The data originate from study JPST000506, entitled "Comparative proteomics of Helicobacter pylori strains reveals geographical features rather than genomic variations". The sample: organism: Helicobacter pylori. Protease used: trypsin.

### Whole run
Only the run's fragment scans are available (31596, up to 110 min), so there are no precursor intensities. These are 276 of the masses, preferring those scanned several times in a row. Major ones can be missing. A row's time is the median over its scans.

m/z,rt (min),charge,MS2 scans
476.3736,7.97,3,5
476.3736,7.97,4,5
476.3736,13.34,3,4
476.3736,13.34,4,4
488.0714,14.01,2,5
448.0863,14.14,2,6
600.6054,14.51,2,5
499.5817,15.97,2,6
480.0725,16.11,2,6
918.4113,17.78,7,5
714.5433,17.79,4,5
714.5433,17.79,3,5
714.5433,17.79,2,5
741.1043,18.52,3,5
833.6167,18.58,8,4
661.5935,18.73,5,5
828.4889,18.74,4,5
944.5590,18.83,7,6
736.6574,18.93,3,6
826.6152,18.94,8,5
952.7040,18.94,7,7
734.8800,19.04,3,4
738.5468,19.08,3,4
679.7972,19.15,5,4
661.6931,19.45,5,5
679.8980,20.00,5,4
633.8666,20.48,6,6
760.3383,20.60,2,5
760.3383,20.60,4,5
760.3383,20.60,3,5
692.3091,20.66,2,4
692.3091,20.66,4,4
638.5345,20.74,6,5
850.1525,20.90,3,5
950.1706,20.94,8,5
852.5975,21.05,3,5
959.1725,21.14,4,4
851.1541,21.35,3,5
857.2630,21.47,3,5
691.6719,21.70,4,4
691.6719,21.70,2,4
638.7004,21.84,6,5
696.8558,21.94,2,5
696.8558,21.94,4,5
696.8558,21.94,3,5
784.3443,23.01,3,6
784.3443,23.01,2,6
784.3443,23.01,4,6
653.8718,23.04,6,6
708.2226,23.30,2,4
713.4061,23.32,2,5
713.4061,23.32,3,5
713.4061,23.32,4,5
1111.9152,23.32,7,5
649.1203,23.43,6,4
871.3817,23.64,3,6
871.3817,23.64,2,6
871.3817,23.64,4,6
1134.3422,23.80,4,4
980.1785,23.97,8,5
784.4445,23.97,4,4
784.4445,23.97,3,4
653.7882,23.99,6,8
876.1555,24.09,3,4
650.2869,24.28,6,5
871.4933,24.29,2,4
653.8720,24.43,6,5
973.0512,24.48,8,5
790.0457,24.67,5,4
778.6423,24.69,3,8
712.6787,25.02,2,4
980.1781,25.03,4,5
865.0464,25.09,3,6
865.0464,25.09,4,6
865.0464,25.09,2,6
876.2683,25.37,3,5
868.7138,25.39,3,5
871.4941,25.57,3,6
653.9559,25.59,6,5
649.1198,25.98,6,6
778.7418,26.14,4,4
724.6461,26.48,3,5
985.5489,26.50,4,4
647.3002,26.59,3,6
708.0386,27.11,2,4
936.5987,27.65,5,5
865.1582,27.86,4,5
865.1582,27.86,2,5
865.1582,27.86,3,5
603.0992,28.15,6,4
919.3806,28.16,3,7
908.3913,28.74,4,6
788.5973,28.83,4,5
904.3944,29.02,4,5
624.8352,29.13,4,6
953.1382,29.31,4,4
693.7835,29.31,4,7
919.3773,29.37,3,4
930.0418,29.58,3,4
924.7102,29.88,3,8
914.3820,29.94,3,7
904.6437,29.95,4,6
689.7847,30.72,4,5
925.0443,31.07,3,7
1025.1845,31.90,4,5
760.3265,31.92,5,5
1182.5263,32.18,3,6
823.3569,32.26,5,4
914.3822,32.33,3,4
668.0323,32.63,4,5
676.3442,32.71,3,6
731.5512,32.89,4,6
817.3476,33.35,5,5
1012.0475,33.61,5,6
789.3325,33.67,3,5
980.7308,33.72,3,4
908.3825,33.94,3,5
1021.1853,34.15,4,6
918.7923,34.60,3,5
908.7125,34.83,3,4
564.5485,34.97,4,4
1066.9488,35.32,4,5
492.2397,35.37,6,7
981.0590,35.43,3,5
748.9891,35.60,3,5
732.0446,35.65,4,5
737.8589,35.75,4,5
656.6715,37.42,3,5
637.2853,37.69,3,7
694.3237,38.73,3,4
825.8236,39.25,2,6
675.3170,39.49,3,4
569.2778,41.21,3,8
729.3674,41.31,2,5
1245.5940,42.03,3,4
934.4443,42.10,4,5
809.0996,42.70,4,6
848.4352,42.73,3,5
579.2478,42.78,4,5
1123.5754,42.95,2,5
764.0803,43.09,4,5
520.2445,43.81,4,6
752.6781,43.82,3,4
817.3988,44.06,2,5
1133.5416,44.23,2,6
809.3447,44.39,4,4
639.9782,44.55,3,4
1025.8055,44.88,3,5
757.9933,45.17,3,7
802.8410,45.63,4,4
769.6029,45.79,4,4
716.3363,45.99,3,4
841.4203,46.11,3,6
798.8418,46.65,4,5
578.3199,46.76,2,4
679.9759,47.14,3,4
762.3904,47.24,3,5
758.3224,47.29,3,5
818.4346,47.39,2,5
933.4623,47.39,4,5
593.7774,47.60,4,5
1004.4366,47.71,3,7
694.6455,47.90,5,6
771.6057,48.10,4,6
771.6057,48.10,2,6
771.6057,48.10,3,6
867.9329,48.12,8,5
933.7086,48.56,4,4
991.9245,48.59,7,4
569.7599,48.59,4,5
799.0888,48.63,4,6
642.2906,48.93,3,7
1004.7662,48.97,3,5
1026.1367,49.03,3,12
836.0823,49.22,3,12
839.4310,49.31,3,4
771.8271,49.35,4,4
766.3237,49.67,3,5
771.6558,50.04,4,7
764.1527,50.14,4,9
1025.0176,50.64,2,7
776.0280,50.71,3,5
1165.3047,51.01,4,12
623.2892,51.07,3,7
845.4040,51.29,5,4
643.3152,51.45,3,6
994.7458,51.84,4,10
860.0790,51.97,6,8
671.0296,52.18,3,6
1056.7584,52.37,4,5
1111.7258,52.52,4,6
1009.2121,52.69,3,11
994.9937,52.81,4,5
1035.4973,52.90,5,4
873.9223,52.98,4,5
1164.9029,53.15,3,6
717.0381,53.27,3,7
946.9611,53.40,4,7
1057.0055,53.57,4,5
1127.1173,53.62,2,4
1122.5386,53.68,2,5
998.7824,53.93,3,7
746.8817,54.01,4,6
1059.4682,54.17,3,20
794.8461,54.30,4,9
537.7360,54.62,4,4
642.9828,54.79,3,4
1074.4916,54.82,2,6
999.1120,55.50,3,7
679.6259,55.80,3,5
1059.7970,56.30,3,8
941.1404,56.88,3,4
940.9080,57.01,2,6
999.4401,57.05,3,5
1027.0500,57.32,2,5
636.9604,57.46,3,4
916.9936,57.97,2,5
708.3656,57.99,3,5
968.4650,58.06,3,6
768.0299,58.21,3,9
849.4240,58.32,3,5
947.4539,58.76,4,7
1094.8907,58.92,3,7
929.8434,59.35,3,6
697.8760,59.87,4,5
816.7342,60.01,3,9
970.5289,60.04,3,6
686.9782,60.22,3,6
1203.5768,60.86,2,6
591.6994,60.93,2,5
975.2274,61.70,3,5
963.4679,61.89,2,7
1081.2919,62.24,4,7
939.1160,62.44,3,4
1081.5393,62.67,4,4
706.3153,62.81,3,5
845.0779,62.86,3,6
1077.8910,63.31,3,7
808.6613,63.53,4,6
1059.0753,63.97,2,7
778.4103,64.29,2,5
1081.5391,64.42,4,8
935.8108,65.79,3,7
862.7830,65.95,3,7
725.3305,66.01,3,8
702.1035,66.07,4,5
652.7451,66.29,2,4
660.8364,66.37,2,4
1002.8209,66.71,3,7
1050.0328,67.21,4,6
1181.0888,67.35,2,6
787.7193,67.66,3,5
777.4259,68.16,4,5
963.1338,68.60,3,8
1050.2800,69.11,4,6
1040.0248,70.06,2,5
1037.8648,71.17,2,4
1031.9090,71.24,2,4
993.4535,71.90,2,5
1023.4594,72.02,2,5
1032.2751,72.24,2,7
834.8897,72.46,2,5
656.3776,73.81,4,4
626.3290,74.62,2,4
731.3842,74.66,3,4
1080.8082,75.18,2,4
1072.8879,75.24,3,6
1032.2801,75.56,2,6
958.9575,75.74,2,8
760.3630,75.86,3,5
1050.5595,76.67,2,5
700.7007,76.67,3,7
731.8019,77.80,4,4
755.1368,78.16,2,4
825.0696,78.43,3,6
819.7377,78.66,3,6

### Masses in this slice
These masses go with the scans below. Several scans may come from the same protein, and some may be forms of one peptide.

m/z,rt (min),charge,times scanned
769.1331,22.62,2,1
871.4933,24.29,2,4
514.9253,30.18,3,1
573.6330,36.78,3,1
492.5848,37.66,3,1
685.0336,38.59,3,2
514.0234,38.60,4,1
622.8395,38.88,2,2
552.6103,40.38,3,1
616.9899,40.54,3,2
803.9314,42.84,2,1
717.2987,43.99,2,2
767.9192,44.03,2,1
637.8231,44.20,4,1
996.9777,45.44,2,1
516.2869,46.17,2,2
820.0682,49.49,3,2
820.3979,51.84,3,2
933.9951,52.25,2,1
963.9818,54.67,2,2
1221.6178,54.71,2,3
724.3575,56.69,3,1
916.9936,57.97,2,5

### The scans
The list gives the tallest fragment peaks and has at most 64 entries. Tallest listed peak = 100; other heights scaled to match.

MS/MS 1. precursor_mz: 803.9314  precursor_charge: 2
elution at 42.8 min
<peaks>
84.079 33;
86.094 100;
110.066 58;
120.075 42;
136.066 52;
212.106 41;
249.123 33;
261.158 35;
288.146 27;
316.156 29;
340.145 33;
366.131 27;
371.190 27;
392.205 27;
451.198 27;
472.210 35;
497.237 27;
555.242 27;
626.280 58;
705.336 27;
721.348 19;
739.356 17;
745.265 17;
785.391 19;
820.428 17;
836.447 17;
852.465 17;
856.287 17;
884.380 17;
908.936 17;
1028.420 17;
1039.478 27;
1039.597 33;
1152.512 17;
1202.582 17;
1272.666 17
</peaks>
Fragment matches: 84.079 [imm. K-NH3], 86.094 [imm. L/I], 261.158 [y2+], 316.156 [int. LSD], 366.131 [int. SDY], 371.190 [b3+], 626.280 [y5+], 721.348 [y6-H2O+], 739.356 [y6+], 852.465 [y7+]
Peptide call: IQEIDGVILSDYNK
Confidence in the match: very likely, 90%
From: Bifunctional protein HldE (hldE, O25529)

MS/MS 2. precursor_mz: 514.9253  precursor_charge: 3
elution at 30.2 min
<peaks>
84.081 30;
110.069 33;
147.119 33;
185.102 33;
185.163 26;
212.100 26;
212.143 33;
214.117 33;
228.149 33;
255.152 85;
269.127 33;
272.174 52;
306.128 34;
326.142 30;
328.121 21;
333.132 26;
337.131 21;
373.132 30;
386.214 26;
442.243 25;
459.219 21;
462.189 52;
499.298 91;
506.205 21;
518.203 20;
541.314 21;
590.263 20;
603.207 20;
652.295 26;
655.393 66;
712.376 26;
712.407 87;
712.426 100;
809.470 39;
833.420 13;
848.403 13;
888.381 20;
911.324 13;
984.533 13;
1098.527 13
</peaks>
Fragment matches: 185.102 [y3-NH3++], 214.117 [int. GGV], 255.152 [y2-NH3+], 269.127 [int. GPGG], 272.174 [y2+], 306.128 [a2+], 386.214 [y3+], 462.189 [b3+], 499.298 [y4+], 541.314 [y11++], 590.263 [b4+], 655.393 [y6+], 712.407 [y7+], 809.470 [y8+], 888.381 [b8+]
Peptide call: M(+15.99)WQQSGPGGVINPR
Confidence in the match: near certain, 99%
From: a variant or close relative of Outer membrane beta-barrel protein HofC (BB406_07770, A0AAE5NYV2)

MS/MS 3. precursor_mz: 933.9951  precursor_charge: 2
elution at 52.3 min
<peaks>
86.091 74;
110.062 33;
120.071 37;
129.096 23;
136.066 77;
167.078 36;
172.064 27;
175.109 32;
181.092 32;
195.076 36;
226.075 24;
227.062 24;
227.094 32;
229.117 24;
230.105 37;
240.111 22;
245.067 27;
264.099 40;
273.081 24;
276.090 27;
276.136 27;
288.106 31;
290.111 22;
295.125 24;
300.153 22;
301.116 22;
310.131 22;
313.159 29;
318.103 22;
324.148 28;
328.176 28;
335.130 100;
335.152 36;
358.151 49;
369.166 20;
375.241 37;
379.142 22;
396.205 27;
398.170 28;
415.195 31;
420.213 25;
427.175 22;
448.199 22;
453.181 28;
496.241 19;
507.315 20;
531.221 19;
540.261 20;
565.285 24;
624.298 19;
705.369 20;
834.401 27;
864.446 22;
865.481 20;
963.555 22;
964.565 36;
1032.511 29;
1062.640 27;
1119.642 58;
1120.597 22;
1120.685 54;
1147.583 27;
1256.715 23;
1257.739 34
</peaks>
Fragment matches: 318.103 [b3-NH3+], 335.130 [b3+], 375.241 [y3+], 705.369 [y6-NH3+], 864.446 [y8+], 963.555 [y9+], 1062.640 [y10+], 1119.642 [y11+], 1256.715 [y12+], 1257.739 [y12+ iso1]
Peptide call: NGYLYHGVVAAFAESLR
Confidence in the match: very likely, 90%
From: Large ribosomal subunit protein uL18 (rplR, P56043)

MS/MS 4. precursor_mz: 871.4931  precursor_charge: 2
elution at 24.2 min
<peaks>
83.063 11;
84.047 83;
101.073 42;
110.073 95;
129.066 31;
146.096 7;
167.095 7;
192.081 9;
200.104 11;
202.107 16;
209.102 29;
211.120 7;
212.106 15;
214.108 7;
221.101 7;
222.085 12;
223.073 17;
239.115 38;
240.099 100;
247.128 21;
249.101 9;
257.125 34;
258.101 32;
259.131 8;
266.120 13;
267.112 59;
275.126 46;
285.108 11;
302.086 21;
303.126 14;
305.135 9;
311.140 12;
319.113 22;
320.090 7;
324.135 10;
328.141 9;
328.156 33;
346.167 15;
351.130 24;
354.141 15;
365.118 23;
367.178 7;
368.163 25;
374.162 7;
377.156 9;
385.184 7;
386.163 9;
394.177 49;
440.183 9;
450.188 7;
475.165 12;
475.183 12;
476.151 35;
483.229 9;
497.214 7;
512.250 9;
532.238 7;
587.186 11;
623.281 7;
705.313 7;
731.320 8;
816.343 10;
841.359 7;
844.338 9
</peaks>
Fragment matches: -
Peptide call: no reliable match

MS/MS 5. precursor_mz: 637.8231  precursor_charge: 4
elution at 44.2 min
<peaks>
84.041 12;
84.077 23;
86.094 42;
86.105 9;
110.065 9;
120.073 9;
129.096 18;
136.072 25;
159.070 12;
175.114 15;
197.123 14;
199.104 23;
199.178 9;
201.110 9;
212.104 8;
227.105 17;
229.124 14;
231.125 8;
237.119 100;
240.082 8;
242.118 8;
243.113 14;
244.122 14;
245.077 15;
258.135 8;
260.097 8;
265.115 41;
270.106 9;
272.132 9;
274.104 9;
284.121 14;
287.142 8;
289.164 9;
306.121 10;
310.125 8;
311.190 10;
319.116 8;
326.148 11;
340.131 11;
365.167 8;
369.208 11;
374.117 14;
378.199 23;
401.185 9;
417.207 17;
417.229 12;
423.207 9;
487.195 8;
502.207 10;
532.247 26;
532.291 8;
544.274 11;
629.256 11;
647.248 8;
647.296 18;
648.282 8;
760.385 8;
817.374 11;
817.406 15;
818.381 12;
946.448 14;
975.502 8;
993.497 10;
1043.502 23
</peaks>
Fragment matches: 86.094 [imm. L/I], 175.114 [y1+], 227.105 [int. PE], 229.124 [int. ID], 237.119 [a2+], 243.113 [int. QN], 245.077 [int. DE], 265.115 [b2+], 272.132 [y2-NH3+], 284.121 [int. PEG], 289.164 [y2+], 374.117 [int. DEE], 378.199 [b3+], 417.229 [y3+], 423.207 [b7-H2O++], 532.247 [y4+], 544.274 [b9-H2O++], 629.256 [y5-H2O+], 647.296 [y5+], 760.385 [y6+], 817.374 [y7+], 946.448 [y8+], 975.502 [b8-NH3+], 1043.502 [y9+]
Peptide call: TYILKDEEIDATIPEGIDDQNR
Confidence in the match: near certain, 99%
From: Chaperone protein DnaJ (dnaJ, A0A1Q2PQG5)

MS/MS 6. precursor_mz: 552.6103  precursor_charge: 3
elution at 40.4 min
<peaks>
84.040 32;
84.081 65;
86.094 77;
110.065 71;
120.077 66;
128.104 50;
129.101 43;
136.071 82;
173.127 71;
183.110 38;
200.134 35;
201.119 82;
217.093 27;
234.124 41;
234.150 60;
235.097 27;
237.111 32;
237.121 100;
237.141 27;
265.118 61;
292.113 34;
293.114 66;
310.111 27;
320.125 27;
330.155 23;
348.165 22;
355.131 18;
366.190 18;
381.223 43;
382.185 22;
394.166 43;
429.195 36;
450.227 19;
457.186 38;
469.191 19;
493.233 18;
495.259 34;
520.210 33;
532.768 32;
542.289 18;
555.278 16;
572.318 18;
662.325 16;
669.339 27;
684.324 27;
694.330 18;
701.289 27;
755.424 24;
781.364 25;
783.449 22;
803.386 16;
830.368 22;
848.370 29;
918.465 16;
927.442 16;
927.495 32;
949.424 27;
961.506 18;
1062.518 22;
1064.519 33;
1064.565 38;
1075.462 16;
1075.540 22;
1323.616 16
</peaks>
Fragment matches: 84.081 [imm. K-NH3], 86.094 [imm. L/I], 129.101 [y1-H2O+], 173.127 [a2+], 183.110 [b2-H2O+], 201.119 [b2+], 234.150 [y2+], 320.125 [int. GDF], 381.223 [y3+], 394.166 [int. TYE], 457.186 [int. HGDF], 493.233 [b4+], 495.259 [y4+], 532.768 [y9++], 755.424 [y6+], 927.442 [y8+], 1064.519 [y9+]
Peptide call: VTYEVHGDFINFSK
Confidence in the match: near certain, 99%
From: Outer membrane beta-barrel protein HofC (BB406_07770, A0AAE5NYV2)

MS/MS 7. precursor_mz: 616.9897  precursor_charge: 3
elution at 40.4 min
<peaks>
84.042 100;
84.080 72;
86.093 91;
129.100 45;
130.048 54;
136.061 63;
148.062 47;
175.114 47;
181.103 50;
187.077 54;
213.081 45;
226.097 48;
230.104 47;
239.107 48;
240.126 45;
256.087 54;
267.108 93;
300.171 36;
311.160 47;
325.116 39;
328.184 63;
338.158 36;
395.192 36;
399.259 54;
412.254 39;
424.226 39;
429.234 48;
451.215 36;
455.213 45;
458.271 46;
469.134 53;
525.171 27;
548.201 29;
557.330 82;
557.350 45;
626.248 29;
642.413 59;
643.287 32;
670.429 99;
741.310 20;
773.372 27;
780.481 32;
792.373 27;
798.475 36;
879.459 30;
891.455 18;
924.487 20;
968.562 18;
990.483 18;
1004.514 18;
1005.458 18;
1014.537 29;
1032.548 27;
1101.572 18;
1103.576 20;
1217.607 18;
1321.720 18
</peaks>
Fragment matches: 84.080 [imm. K-NH3], 130.048 [y1-H2O+], 148.062 [y1+], 328.184 [int. DIV], 412.254 [int. ANIL], 429.234 [int. TDIV], 458.271 [b4+], 557.330 [b5+], 642.413 [a6+], 670.429 [b6+], 780.481 [b7-H2O+], 798.475 [b7+], 1014.537 [b9-H2O+], 1032.548 [b9+], 1103.576 [b10+], 1217.607 [b11+]
Peptide call: KTDIVIQSM(+15.99)ANILSGNE
Confidence in the match: near certain, 99%
From: DUF2018 family protein (BIZ48_00620, A0A1Q9JB95)

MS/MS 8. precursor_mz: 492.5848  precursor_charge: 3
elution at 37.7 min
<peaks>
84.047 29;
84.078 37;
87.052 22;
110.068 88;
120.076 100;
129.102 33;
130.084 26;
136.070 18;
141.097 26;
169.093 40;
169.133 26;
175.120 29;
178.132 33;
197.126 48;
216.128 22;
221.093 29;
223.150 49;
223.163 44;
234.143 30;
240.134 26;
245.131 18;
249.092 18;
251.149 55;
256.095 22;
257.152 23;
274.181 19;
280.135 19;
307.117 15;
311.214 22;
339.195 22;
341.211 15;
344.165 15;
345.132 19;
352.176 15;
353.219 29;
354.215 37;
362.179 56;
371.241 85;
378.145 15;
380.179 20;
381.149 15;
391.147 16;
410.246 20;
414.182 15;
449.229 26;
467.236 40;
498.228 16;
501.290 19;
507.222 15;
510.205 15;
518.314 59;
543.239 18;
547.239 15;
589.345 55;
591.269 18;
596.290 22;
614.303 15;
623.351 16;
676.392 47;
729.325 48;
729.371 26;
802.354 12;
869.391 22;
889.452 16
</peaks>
Fragment matches: 84.047 [imm. E-H2O], 110.068 [a1+], 169.133 [int. PV-CO], 175.120 [y1+], 197.126 [int. PV], 223.150 [a2+], 245.131 [int. FP], 251.149 [b2+], 257.152 [y2-NH3+], 274.181 [y2+], 354.215 [y3-NH3+], 362.179 [b3-H2O+], 371.241 [y3+], 380.179 [b3+], 449.229 [b4-H2O+], 467.236 [b4+], 501.290 [y4-NH3+], 518.314 [y4+], 589.345 [y5+], 596.290 [b5-H2O+], 614.303 [b5+], 676.392 [y6+], 729.325 [b6+], 869.391 [b8-H2O+]
Peptide call: HIESFDASAFPVR
Confidence in the match: near certain, 99%
From: 3-oxoacyl-[acyl-carrier-protein] synthase 2 (EC547_02795, A0AB37UZL3)

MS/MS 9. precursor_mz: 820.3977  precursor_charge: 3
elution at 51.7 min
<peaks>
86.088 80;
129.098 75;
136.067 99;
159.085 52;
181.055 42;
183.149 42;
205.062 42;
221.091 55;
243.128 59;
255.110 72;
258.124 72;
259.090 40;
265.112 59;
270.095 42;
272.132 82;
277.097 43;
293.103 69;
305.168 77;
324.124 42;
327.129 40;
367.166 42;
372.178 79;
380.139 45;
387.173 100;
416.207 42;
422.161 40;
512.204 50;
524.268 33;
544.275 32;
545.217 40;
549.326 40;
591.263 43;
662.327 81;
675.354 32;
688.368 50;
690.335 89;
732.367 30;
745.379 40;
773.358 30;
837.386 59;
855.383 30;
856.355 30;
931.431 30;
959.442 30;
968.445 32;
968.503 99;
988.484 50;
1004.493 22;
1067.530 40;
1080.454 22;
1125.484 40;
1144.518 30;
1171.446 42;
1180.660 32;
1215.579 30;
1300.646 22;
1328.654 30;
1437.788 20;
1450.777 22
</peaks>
Fragment matches: 255.110 [b2-NH3+], 272.132 [b2+], 372.178 [int. LEE], 387.173 [b3+], 416.207 [y4-H2O+], 422.161 [int. EEY], 512.204 [b9++], 591.263 [b5+], 662.327 [a6+], 690.335 [b6+], 773.358 [b7-CH4SO+], 837.386 [b7+], 855.383 [y7+], 959.442 [b9-CH4SO+], 968.445 [y8+], 1004.493 [b19-H2O++], 1067.530 [y9+], 1080.454 [b10+], 1144.518 [b12-CH4SO+], 1180.660 [y10+], 1328.654 [b14-CH4SO+]
Peptide call: DRN(+0.98)GFVM(+15.99)GEGAGALVLEEYESAK
Confidence in the match: very likely, 85%
From: 3-oxoacyl-[acyl-carrier-protein] synthase 2 (EC547_02795, A0AB37UZL3)

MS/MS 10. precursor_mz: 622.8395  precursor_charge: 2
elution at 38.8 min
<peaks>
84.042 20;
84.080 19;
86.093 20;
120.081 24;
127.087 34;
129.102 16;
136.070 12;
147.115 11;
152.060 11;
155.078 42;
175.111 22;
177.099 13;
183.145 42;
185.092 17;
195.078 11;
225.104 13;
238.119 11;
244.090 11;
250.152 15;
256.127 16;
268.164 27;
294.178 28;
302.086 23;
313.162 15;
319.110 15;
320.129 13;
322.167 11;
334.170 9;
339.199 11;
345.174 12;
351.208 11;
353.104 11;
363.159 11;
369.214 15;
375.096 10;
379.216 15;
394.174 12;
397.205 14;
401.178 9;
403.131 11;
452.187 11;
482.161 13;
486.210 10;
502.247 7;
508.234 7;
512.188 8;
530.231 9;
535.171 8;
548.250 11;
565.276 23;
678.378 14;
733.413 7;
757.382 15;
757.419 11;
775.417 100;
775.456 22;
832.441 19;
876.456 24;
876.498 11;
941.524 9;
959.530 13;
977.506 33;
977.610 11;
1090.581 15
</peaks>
Fragment matches: 84.042 [imm. E-H2O], 120.081 [imm. F], 127.087 [a2+], 155.078 [b2+], 244.090 [int. GEG], 250.152 [b3-H2O+], 268.164 [b3+], 351.208 [b4-H2O+], 369.214 [b4+], 379.216 [y3+], 397.205 [int. PIGE], 508.234 [y4+], 548.250 [y5-NH3+], 565.276 [y5+], 678.378 [y6+], 757.382 [y7-H2O+], 775.417 [y7+], 876.456 [y8+], 959.530 [y9-H2O+], 977.506 [y9+], 1090.581 [y10+]
Peptide call: GPLTTPIGEGFR
Confidence in the match: near certain, 99%
From: Isocitrate dehydrogenase [NADP] (icd, P56063)

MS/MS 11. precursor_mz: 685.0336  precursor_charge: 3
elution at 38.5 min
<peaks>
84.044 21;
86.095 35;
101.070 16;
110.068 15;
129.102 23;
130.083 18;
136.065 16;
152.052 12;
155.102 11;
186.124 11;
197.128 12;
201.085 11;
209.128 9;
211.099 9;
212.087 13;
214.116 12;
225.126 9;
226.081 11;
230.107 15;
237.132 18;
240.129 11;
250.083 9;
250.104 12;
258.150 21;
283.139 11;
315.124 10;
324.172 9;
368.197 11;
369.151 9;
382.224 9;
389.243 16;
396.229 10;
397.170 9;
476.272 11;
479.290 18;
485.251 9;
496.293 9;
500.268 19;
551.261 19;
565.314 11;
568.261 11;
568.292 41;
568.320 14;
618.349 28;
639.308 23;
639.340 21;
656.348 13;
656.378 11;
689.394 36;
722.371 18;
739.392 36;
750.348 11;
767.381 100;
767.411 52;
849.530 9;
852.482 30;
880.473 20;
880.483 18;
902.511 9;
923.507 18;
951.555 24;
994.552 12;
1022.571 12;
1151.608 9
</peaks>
Fragment matches: 84.044 [imm. E-H2O], 86.095 [imm. L/I], 101.070 [imm. Q], 129.102 [y1-H2O+], 130.083 [y1-NH3+], 186.124 [y3-H2O++], 201.085 [int. AE], 237.132 [b2-NH3+], 258.150 [y2-H2O+], 382.224 [b3+], 389.243 [y3+], 476.272 [b9++], 500.268 [y4-NH3+], 551.261 [b5-NH3+], 568.292 [b5+], 618.349 [y5+], 639.308 [b6+], 689.394 [y6+], 739.392 [a7+], 750.348 [b7-NH3+], 767.381 [b7+], 852.482 [a8+], 880.473 [b8+], 902.511 [y8+], 994.552 [a10+], 1022.571 [b10+], 1151.608 [b11+]
Peptide call: RPQADAQLAAENVATQLEK
Confidence in the match: near certain, 99%
From: Small ribosomal subunit protein uS3 (rpsC, Q9ZJR9)

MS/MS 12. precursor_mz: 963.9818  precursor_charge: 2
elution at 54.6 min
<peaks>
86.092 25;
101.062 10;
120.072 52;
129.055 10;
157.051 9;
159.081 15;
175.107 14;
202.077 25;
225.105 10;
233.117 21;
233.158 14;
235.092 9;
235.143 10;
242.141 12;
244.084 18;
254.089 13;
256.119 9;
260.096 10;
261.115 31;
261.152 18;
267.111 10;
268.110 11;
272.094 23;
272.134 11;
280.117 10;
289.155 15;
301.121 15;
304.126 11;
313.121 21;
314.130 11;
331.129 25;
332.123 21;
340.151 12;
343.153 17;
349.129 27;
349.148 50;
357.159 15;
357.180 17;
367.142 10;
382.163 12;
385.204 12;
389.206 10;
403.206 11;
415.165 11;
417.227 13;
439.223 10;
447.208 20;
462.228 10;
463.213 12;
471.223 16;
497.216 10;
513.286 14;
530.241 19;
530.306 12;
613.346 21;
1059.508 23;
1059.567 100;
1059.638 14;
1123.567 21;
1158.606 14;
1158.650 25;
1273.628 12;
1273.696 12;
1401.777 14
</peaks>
Fragment matches: 202.077 [b2+], 272.134 [y2-NH3+], 289.155 [y2+], 331.129 [b3-H2O+], 332.123 [b3-NH3+], 349.148 [b3+], 417.227 [y3+], 462.228 [b4+], 513.286 [y4-NH3+], 530.306 [y4+], 613.346 [y5-CH4SO+], 1123.567 [y8+], 1158.606 [y9-CH4SO+], 1273.628 [y10-CH4SO+]
Peptide call: NSFLQDVPYWM(+15.99)LQNR
Confidence in the match: near certain, 99%
From: Tumor necrosis factor alpha-inducing protein (BIZ48_02855, A0A024C515)

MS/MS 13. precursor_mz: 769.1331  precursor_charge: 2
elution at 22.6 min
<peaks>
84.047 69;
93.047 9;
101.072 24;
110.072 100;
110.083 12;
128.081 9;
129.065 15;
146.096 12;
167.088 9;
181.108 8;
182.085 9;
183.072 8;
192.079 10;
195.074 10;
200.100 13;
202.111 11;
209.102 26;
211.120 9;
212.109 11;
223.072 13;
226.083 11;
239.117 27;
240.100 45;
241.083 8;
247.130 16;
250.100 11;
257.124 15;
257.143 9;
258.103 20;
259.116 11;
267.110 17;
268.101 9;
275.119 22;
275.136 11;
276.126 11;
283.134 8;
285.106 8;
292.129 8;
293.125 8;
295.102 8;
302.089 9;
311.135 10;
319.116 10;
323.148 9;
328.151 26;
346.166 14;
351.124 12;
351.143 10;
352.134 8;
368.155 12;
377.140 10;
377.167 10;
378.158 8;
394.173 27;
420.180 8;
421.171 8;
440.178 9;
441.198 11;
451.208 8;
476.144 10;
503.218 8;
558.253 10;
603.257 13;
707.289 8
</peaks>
Fragment matches: -
Peptide call: no reliable match

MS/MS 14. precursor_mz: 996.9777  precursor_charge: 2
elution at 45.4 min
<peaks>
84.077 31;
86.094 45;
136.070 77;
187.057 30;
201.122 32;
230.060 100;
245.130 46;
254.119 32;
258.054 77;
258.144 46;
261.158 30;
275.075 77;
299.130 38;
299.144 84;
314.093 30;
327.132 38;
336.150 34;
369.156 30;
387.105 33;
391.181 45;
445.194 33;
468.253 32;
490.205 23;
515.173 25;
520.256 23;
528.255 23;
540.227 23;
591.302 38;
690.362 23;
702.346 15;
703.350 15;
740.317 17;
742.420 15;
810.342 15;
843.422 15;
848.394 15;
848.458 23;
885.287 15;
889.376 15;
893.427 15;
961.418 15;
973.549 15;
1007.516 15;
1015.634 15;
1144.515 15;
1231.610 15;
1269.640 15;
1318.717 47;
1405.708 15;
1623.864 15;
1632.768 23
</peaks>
Fragment matches: 84.077 [imm. K-NH3], 86.094 [imm. L/I], 258.054 [b2-NH3+], 258.144 [y2-H2O+], 275.075 [b2+], 387.105 [b3-NH3+], 391.181 [y3+], 445.194 [int. ESLD], 591.302 [y5+], 702.346 [y6-H2O+], 703.350 [y12++], 848.394 [y7+], 1318.717 [y11+], 1405.708 [y12+]
Peptide call: C(+57.02)NEPSSPFLIQESLDEK
Confidence in the match: very likely, 90%
From: Beta sliding clamp (HK440_04945, A0AAE7AR84)

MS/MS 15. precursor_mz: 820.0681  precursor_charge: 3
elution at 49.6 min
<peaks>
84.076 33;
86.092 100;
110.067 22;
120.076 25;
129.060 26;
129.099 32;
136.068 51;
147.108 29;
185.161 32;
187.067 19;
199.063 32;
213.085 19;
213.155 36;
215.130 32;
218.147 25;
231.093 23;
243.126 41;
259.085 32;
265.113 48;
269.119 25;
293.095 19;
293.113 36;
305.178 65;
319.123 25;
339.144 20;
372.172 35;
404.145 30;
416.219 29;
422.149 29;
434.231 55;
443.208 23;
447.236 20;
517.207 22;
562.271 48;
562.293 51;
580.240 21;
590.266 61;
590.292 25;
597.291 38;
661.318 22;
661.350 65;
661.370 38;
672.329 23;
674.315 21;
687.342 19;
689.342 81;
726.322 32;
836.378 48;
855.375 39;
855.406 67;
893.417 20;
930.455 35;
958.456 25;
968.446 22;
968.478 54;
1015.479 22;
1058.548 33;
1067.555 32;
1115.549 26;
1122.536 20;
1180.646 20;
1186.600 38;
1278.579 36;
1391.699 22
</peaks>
Compared with scan 9, the neutral mass is about 0.99 Da lighter. Shared peaks include scan 9's y7+, y8+ and y10+. Moved by the same mass: that scan's b5+ to 590.266, b6+ to 689.342, b7+ to 836.378.
Fragment matches: 147.108 [y1+], 218.147 [y2+], 305.178 [y3+], 416.219 [y4-H2O+], 434.231 [y4+], 443.208 [b4+], 562.271 [a5+], 580.240 [y5-NH3+], 590.266 [b5+], 597.291 [y5+], 661.350 [a6+], 672.329 [b6-NH3+], 687.342 [b14-H2O++], 689.342 [b6+], 726.322 [y6+], 836.378 [b7+], 855.375 [y7+], 893.417 [b8+], 958.456 [b9-CH4SO+], 968.446 [y8+], 1015.479 [b10-CH4SO+], 1067.555 [y9+], 1180.646 [y10+], 1278.579 [b13+], 1391.699 [b14+]
Peptide call: DRNGFVM(+15.99)GEGAGALVLEEYESAK
Confidence in the match: very likely, 90%
From: 3-oxoacyl-[acyl-carrier-protein] synthase 2 (EC547_02795, A0AB37UZL3)

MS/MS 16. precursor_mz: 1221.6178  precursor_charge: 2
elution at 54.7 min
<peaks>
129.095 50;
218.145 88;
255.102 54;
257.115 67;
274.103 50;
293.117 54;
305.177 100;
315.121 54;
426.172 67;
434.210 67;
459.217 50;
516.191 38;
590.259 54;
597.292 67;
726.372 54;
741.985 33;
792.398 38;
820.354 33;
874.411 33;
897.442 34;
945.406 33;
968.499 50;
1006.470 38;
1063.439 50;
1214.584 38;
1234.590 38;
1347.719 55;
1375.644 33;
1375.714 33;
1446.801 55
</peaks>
Against scan 15, the neutral mass is about 15.96 Da lighter. Recurring here: that scan's b5+, y2+, y3+ and y5+.
Fragment matches: 218.145 [y2+], 255.102 [b2-NH3+], 257.115 [int. GAGA], 305.177 [y3+], 315.121 [int. GEGA], 426.172 [b4-NH3+], 434.210 [y4+], 590.259 [b5+], 597.292 [y5+], 820.354 [b7+], 1006.470 [b9+], 1063.439 [b10+], 1234.590 [y11-NH3+], 1375.644 [b14+]
Peptide call: DRNGFVMGEGAGALVLEEYESAK
Confidence in the match: very likely, 90%
From: 3-oxoacyl-[acyl-carrier-protein] synthase 2 (EC547_02795, A0AB37UZL3)

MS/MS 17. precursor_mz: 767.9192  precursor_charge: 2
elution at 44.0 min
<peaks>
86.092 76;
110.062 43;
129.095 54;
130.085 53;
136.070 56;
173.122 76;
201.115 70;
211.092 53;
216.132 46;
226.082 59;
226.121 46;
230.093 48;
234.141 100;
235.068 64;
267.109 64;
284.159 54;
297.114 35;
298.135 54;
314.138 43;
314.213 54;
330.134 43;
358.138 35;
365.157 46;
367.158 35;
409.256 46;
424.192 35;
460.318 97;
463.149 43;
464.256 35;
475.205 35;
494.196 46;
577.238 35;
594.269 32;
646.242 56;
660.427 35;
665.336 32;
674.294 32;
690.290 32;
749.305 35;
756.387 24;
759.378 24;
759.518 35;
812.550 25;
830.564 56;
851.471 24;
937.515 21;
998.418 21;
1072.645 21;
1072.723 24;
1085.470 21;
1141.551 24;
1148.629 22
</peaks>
Fragment matches: 130.085 [y1-NH3+], 216.132 [y2-H2O+], 234.141 [y2+], 235.068 [b2+], 284.159 [b3-CH4SO+], 314.213 [int. SIL], 358.138 [int. DNQ], 460.318 [y4+], 577.238 [b5+], 660.427 [y6+], 759.378 [precursor-NH3++], 759.518 [y7+], 812.550 [y8-H2O+], 830.564 [y8+], 1072.645 [y10+]
Peptide call: M(+15.99)SLDNQAVSILISK
Confidence in the match: near certain, 99%
From: a variant or close relative of Tumor necrosis factor alpha-inducing protein (BIZ48_02855, A0A024C515)

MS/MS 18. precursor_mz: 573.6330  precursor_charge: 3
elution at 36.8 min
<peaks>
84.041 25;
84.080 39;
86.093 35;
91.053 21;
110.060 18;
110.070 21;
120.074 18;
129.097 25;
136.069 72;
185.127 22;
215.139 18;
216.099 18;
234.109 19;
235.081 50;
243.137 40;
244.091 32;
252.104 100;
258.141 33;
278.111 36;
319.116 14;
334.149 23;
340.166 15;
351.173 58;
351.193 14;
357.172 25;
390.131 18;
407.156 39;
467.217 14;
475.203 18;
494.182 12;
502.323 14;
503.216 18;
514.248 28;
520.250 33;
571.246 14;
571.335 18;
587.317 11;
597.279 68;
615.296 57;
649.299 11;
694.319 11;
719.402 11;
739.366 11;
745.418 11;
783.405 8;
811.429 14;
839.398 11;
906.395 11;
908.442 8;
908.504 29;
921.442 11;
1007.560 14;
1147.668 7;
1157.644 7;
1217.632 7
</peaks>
Fragment matches: 84.080 [imm. K-NH3], 110.070 [imm. H], 234.109 [b2-H2O+], 235.081 [b2-NH3+], 252.104 [b2+], 258.141 [y2-H2O+], 334.149 [b3-NH3+], 351.173 [b3+], 407.156 [int. YNE], 502.323 [y4+], 514.248 [b4+], 520.250 [int. YNEL], 597.279 [b5-H2O+], 615.296 [b5+], 694.319 [b6-H2O+], 745.418 [y6+], 811.429 [b7+], 908.442 [y7+], 1007.560 [y8+]
Peptide call: NHVYTPVYNELIEK
Confidence in the match: near certain, 99%
From: CAG pathogenicity island protein 12 (cagT, Q9ZLU5)

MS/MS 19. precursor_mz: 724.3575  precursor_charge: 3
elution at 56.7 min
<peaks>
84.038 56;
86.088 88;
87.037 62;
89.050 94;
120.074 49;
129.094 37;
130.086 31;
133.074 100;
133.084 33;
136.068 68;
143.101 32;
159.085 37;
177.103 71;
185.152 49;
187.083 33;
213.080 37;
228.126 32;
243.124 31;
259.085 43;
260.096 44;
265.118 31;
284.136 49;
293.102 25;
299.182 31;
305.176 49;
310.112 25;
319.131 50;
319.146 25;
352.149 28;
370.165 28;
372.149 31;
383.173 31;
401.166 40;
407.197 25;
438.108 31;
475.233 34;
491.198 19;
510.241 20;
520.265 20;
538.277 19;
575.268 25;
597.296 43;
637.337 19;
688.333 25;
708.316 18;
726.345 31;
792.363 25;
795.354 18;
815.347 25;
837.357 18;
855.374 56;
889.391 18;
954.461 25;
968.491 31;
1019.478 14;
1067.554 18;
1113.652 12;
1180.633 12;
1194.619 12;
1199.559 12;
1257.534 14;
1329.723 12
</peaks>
Relative to scan 15, the neutral mass is about 287.13 Da lighter. Recurring here: scan 15's y3+, y5+, y7+, y9+ and y10+.
Fragment matches: 130.086 [y1-NH3+], 305.176 [y3+], 319.146 [b3+], 597.296 [y5+], 708.316 [y6-H2O+], 726.345 [y6+], 792.363 [b8+], 837.357 [y7-H2O+], 855.374 [y7+], 968.491 [y8+], 1067.554 [y9+], 1180.633 [y10+]
Peptide call: NGFVMGEGAGALVLEEYESAK
Confidence in the match: very likely, 90%
From: 3-oxoacyl-[acyl-carrier-protein] synthase 2 (EC547_02795, A0AB37UZL3)

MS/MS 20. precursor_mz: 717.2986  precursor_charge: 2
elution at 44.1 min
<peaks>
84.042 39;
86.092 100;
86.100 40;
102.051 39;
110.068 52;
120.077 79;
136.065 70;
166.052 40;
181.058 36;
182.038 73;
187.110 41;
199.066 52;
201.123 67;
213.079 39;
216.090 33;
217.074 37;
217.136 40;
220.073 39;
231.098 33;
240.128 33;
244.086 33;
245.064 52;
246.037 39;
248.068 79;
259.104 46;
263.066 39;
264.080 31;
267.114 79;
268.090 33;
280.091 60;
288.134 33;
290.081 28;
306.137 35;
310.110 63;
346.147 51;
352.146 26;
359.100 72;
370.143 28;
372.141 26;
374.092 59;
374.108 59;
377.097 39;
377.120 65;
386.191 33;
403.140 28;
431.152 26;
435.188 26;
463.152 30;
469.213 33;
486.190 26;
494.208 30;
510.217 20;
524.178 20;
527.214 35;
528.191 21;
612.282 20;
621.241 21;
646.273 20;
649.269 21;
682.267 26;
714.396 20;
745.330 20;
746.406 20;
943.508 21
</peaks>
Fragment matches: 84.042 [imm. E-H2O], 102.051 [imm. E], 166.052 [y1+], 220.073 [a2+], 248.068 [b2+], 263.066 [y2-NH3+], 280.091 [y2+], 359.100 [b3-H2O+], 377.120 [b3+], 524.178 [b4+], 682.267 [b6+]
Peptide call: C(+57.02)SEFASVMIENM(+15.99)
Confidence in the match: near certain, 99%
From: Isocitrate dehydrogenase [NADP] (icd, P56063)

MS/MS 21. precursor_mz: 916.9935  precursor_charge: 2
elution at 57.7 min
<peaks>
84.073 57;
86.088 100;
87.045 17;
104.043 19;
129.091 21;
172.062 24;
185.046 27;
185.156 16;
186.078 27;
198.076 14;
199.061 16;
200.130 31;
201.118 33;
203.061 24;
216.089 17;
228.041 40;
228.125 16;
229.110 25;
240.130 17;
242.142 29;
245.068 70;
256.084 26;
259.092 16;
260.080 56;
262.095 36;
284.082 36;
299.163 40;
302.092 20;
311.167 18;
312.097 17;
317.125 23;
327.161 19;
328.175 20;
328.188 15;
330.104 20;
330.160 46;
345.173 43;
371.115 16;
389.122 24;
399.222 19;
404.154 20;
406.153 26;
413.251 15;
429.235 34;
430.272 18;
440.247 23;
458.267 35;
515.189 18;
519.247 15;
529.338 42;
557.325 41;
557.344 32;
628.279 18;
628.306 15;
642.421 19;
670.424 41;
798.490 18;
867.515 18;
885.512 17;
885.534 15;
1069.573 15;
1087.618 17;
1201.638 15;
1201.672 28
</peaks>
Relative to scan 7, this peptide measures about 15.97 Da lighter. Recurring here: scan 7's b4+, b5+, b6+ and b7+. Shifted by that mass: scan 7's b10+ to 1087.618, b11+ to 1201.638.
Fragment matches: 245.068 [y2-NH3+], 262.095 [y2+], 302.092 [y3-NH3+], 327.161 [b3-H2O+], 328.188 [int. DIV], 345.173 [b3+], 389.122 [y4-NH3+], 406.153 [y4+], 429.235 [int. TDIV], 430.272 [a4+], 440.247 [b4-H2O+], 458.267 [b4+], 519.247 [y5+], 529.338 [a5+], 557.325 [b5+], 642.421 [a6+], 670.424 [b6+], 798.490 [b7+], 867.515 [b8-H2O+], 885.512 [b8+], 1069.573 [b10-H2O+], 1087.618 [b10+], 1201.638 [b11+]
Peptide call: KTDIVIQSMANILSGNE
Confidence in the match: near certain, 99%
From: DUF2018 family protein (BIZ48_00620, A0A1Q9JB95)

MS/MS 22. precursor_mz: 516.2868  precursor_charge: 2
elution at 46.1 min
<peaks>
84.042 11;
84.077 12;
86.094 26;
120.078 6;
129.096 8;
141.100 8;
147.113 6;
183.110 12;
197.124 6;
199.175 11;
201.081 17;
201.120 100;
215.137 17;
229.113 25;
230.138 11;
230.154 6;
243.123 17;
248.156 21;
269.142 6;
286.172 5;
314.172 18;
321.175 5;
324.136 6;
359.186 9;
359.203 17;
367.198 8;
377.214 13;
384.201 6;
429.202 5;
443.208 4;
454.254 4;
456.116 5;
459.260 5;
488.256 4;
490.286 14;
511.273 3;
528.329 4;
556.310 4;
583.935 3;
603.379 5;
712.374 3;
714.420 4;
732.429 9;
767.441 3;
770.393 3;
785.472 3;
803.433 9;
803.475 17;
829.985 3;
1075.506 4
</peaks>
Fragment matches: 84.042 [imm. E-H2O], 86.094 [imm. L/I], 147.113 [y1+], 201.120 [a2+], 229.113 [b2+], 230.154 [y2-H2O+], 248.156 [y2+], 314.172 [int. LAE], 359.186 [y3-H2O+], 377.214 [y3+], 429.202 [b4+], 490.286 [y4+], 603.379 [y5+], 714.420 [y6-H2O+], 732.429 [y6+], 803.433 [y7+]
Peptide call: DLAEILETK
Confidence in the match: near certain, 99%
From: D-2-hydroxyacid dehydrogenase (EGM89_02125, A0AB74KMP9)

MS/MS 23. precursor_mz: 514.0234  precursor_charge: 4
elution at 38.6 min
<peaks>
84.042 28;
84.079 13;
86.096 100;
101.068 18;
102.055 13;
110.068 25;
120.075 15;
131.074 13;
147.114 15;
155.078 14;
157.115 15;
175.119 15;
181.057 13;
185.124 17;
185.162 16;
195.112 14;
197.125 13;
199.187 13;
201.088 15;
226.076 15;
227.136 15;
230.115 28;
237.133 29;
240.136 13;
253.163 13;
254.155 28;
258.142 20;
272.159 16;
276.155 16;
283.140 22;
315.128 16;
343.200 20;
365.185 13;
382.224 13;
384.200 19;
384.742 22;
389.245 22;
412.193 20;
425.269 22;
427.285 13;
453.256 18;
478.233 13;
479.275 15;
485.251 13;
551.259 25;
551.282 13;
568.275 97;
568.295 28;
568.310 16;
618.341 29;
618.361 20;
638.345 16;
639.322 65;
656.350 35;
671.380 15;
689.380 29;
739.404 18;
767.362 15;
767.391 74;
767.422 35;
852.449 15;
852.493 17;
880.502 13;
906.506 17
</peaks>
Same neutral mass as scan 11, in a different charge state and at about the same time. Recurring here: scan 11's b3+, b6+, b7+, y3+, y5+ and y6+.
Fragment matches: 84.042 [imm. E-H2O], 84.079 [imm. K-NH3], 86.096 [imm. L/I], 102.055 [imm. E], 147.114 [y1+], 201.088 [int. AE], 227.136 [b4++], 230.115 [int. TQ], 237.133 [b2-NH3+], 254.155 [b2+], 258.142 [y2-H2O+], 272.159 [int. VAT], 276.155 [y2+], 315.128 [int. QAD], 343.200 [int. TQL], 365.185 [b3-NH3+], 382.224 [b3+], 384.200 [b7++], 389.245 [y3+], 425.269 [a4+], 453.256 [b4+], 551.259 [b5-NH3+], 568.275 [b5+], 618.341 [y5+], 639.322 [b6+], 671.380 [y6-H2O+], 689.380 [y6+], 767.391 [b7+]
Peptide call: RPQADAQLAAENVATQLEK
Confidence in the match: near certain, 99%
From: Small ribosomal subunit protein uS3 (rpsC, Q9ZJR9)

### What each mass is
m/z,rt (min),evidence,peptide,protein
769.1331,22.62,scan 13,unknown,-
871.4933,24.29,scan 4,unknown,-
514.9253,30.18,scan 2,M(+15.99)WQQSGPGGVINPR,a variant or close relative of Outer membrane beta-barrel protein HofC (A0AAE5NYV2)
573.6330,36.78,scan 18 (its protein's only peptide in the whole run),NHVYTPVYNELIEK,cagT (rests on one peptide)
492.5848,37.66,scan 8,HIESFDASAFPVR,3-oxoacyl-[acyl-carrier-protein] synthase 2 (A0AB37UZL3)
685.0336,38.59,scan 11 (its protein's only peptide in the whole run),RPQADAQLAAENVATQLEK,rpsC (rests on one peptide)
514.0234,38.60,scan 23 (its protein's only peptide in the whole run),RPQADAQLAAENVATQLEK,rpsC (rests on one peptide)
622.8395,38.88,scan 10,GPLTTPIGEGFR,icd
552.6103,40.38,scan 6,VTYEVHGDFINFSK,Outer membrane beta-barrel protein HofC (A0AAE5NYV2)
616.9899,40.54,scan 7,KTDIVIQSM(+15.99)ANILSGNE,DUF2018 family protein (A0A1Q9JB95)
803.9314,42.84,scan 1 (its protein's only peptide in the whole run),IQEIDGVILSDYNK,hldE (rests on one peptide)
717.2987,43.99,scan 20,C(+57.02)SEFASVMIENM(+15.99),icd
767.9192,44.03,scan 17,M(+15.99)SLDNQAVSILISK,a variant or close relative of Tumor necrosis factor alpha-inducing protein (A0A024C515)
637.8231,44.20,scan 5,TYILKDEEIDATIPEGIDDQNR,dnaJ
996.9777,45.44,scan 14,C(+57.02)NEPSSPFLIQESLDEK,Beta sliding clamp (A0AAE7AR84)
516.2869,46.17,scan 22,DLAEILETK,D-2-hydroxyacid dehydrogenase (A0AB74KMP9)
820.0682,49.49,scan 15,DRNGFVM(+15.99)GEGAGALVLEEYESAK,3-oxoacyl-[acyl-carrier-protein] synthase 2 (A0AB37UZL3)
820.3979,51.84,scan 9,DRN(+0.98)GFVM(+15.99)GEGAGALVLEEYESAK,3-oxoacyl-[acyl-carrier-protein] synthase 2 (A0AB37UZL3)
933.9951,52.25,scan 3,NGYLYHGVVAAFAESLR,rplR
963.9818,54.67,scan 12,NSFLQDVPYWM(+15.99)LQNR,Tumor necrosis factor alpha-inducing protein (A0A024C515)
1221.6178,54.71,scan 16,DRNGFVMGEGAGALVLEEYESAK,3-oxoacyl-[acyl-carrier-protein] synthase 2 (A0AB37UZL3)
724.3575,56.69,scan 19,NGFVMGEGAGALVLEEYESAK,3-oxoacyl-[acyl-carrier-protein] synthase 2 (A0AB37UZL3)
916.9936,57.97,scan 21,KTDIVIQSMANILSGNE,DUF2018 family protein (A0A1Q9JB95)

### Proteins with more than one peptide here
- Scans 2 and 6: 2 peptides of Outer membrane beta-barrel protein HofC (BB406_07770, A0AAE5NYV2) or of its close relatives.
- Scans 8, 9, 15, 16 and 19: 3 peptides of 3-oxoacyl-[acyl-carrier-protein] synthase 2 (EC547_02795, A0AB37UZL3). These scans cover residues 35-47 and 229-251 of its 412 residues.
- Scans 10 and 20: 2 peptides of Isocitrate dehydrogenase [NADP] (icd, P56063). These scans cover residues 111-122 and 414-425 of its 425 residues.
- Scans 12 and 17: 2 peptides of Tumor necrosis factor alpha-inducing protein (BIZ48_02855, A0A024C515) or of its close relatives.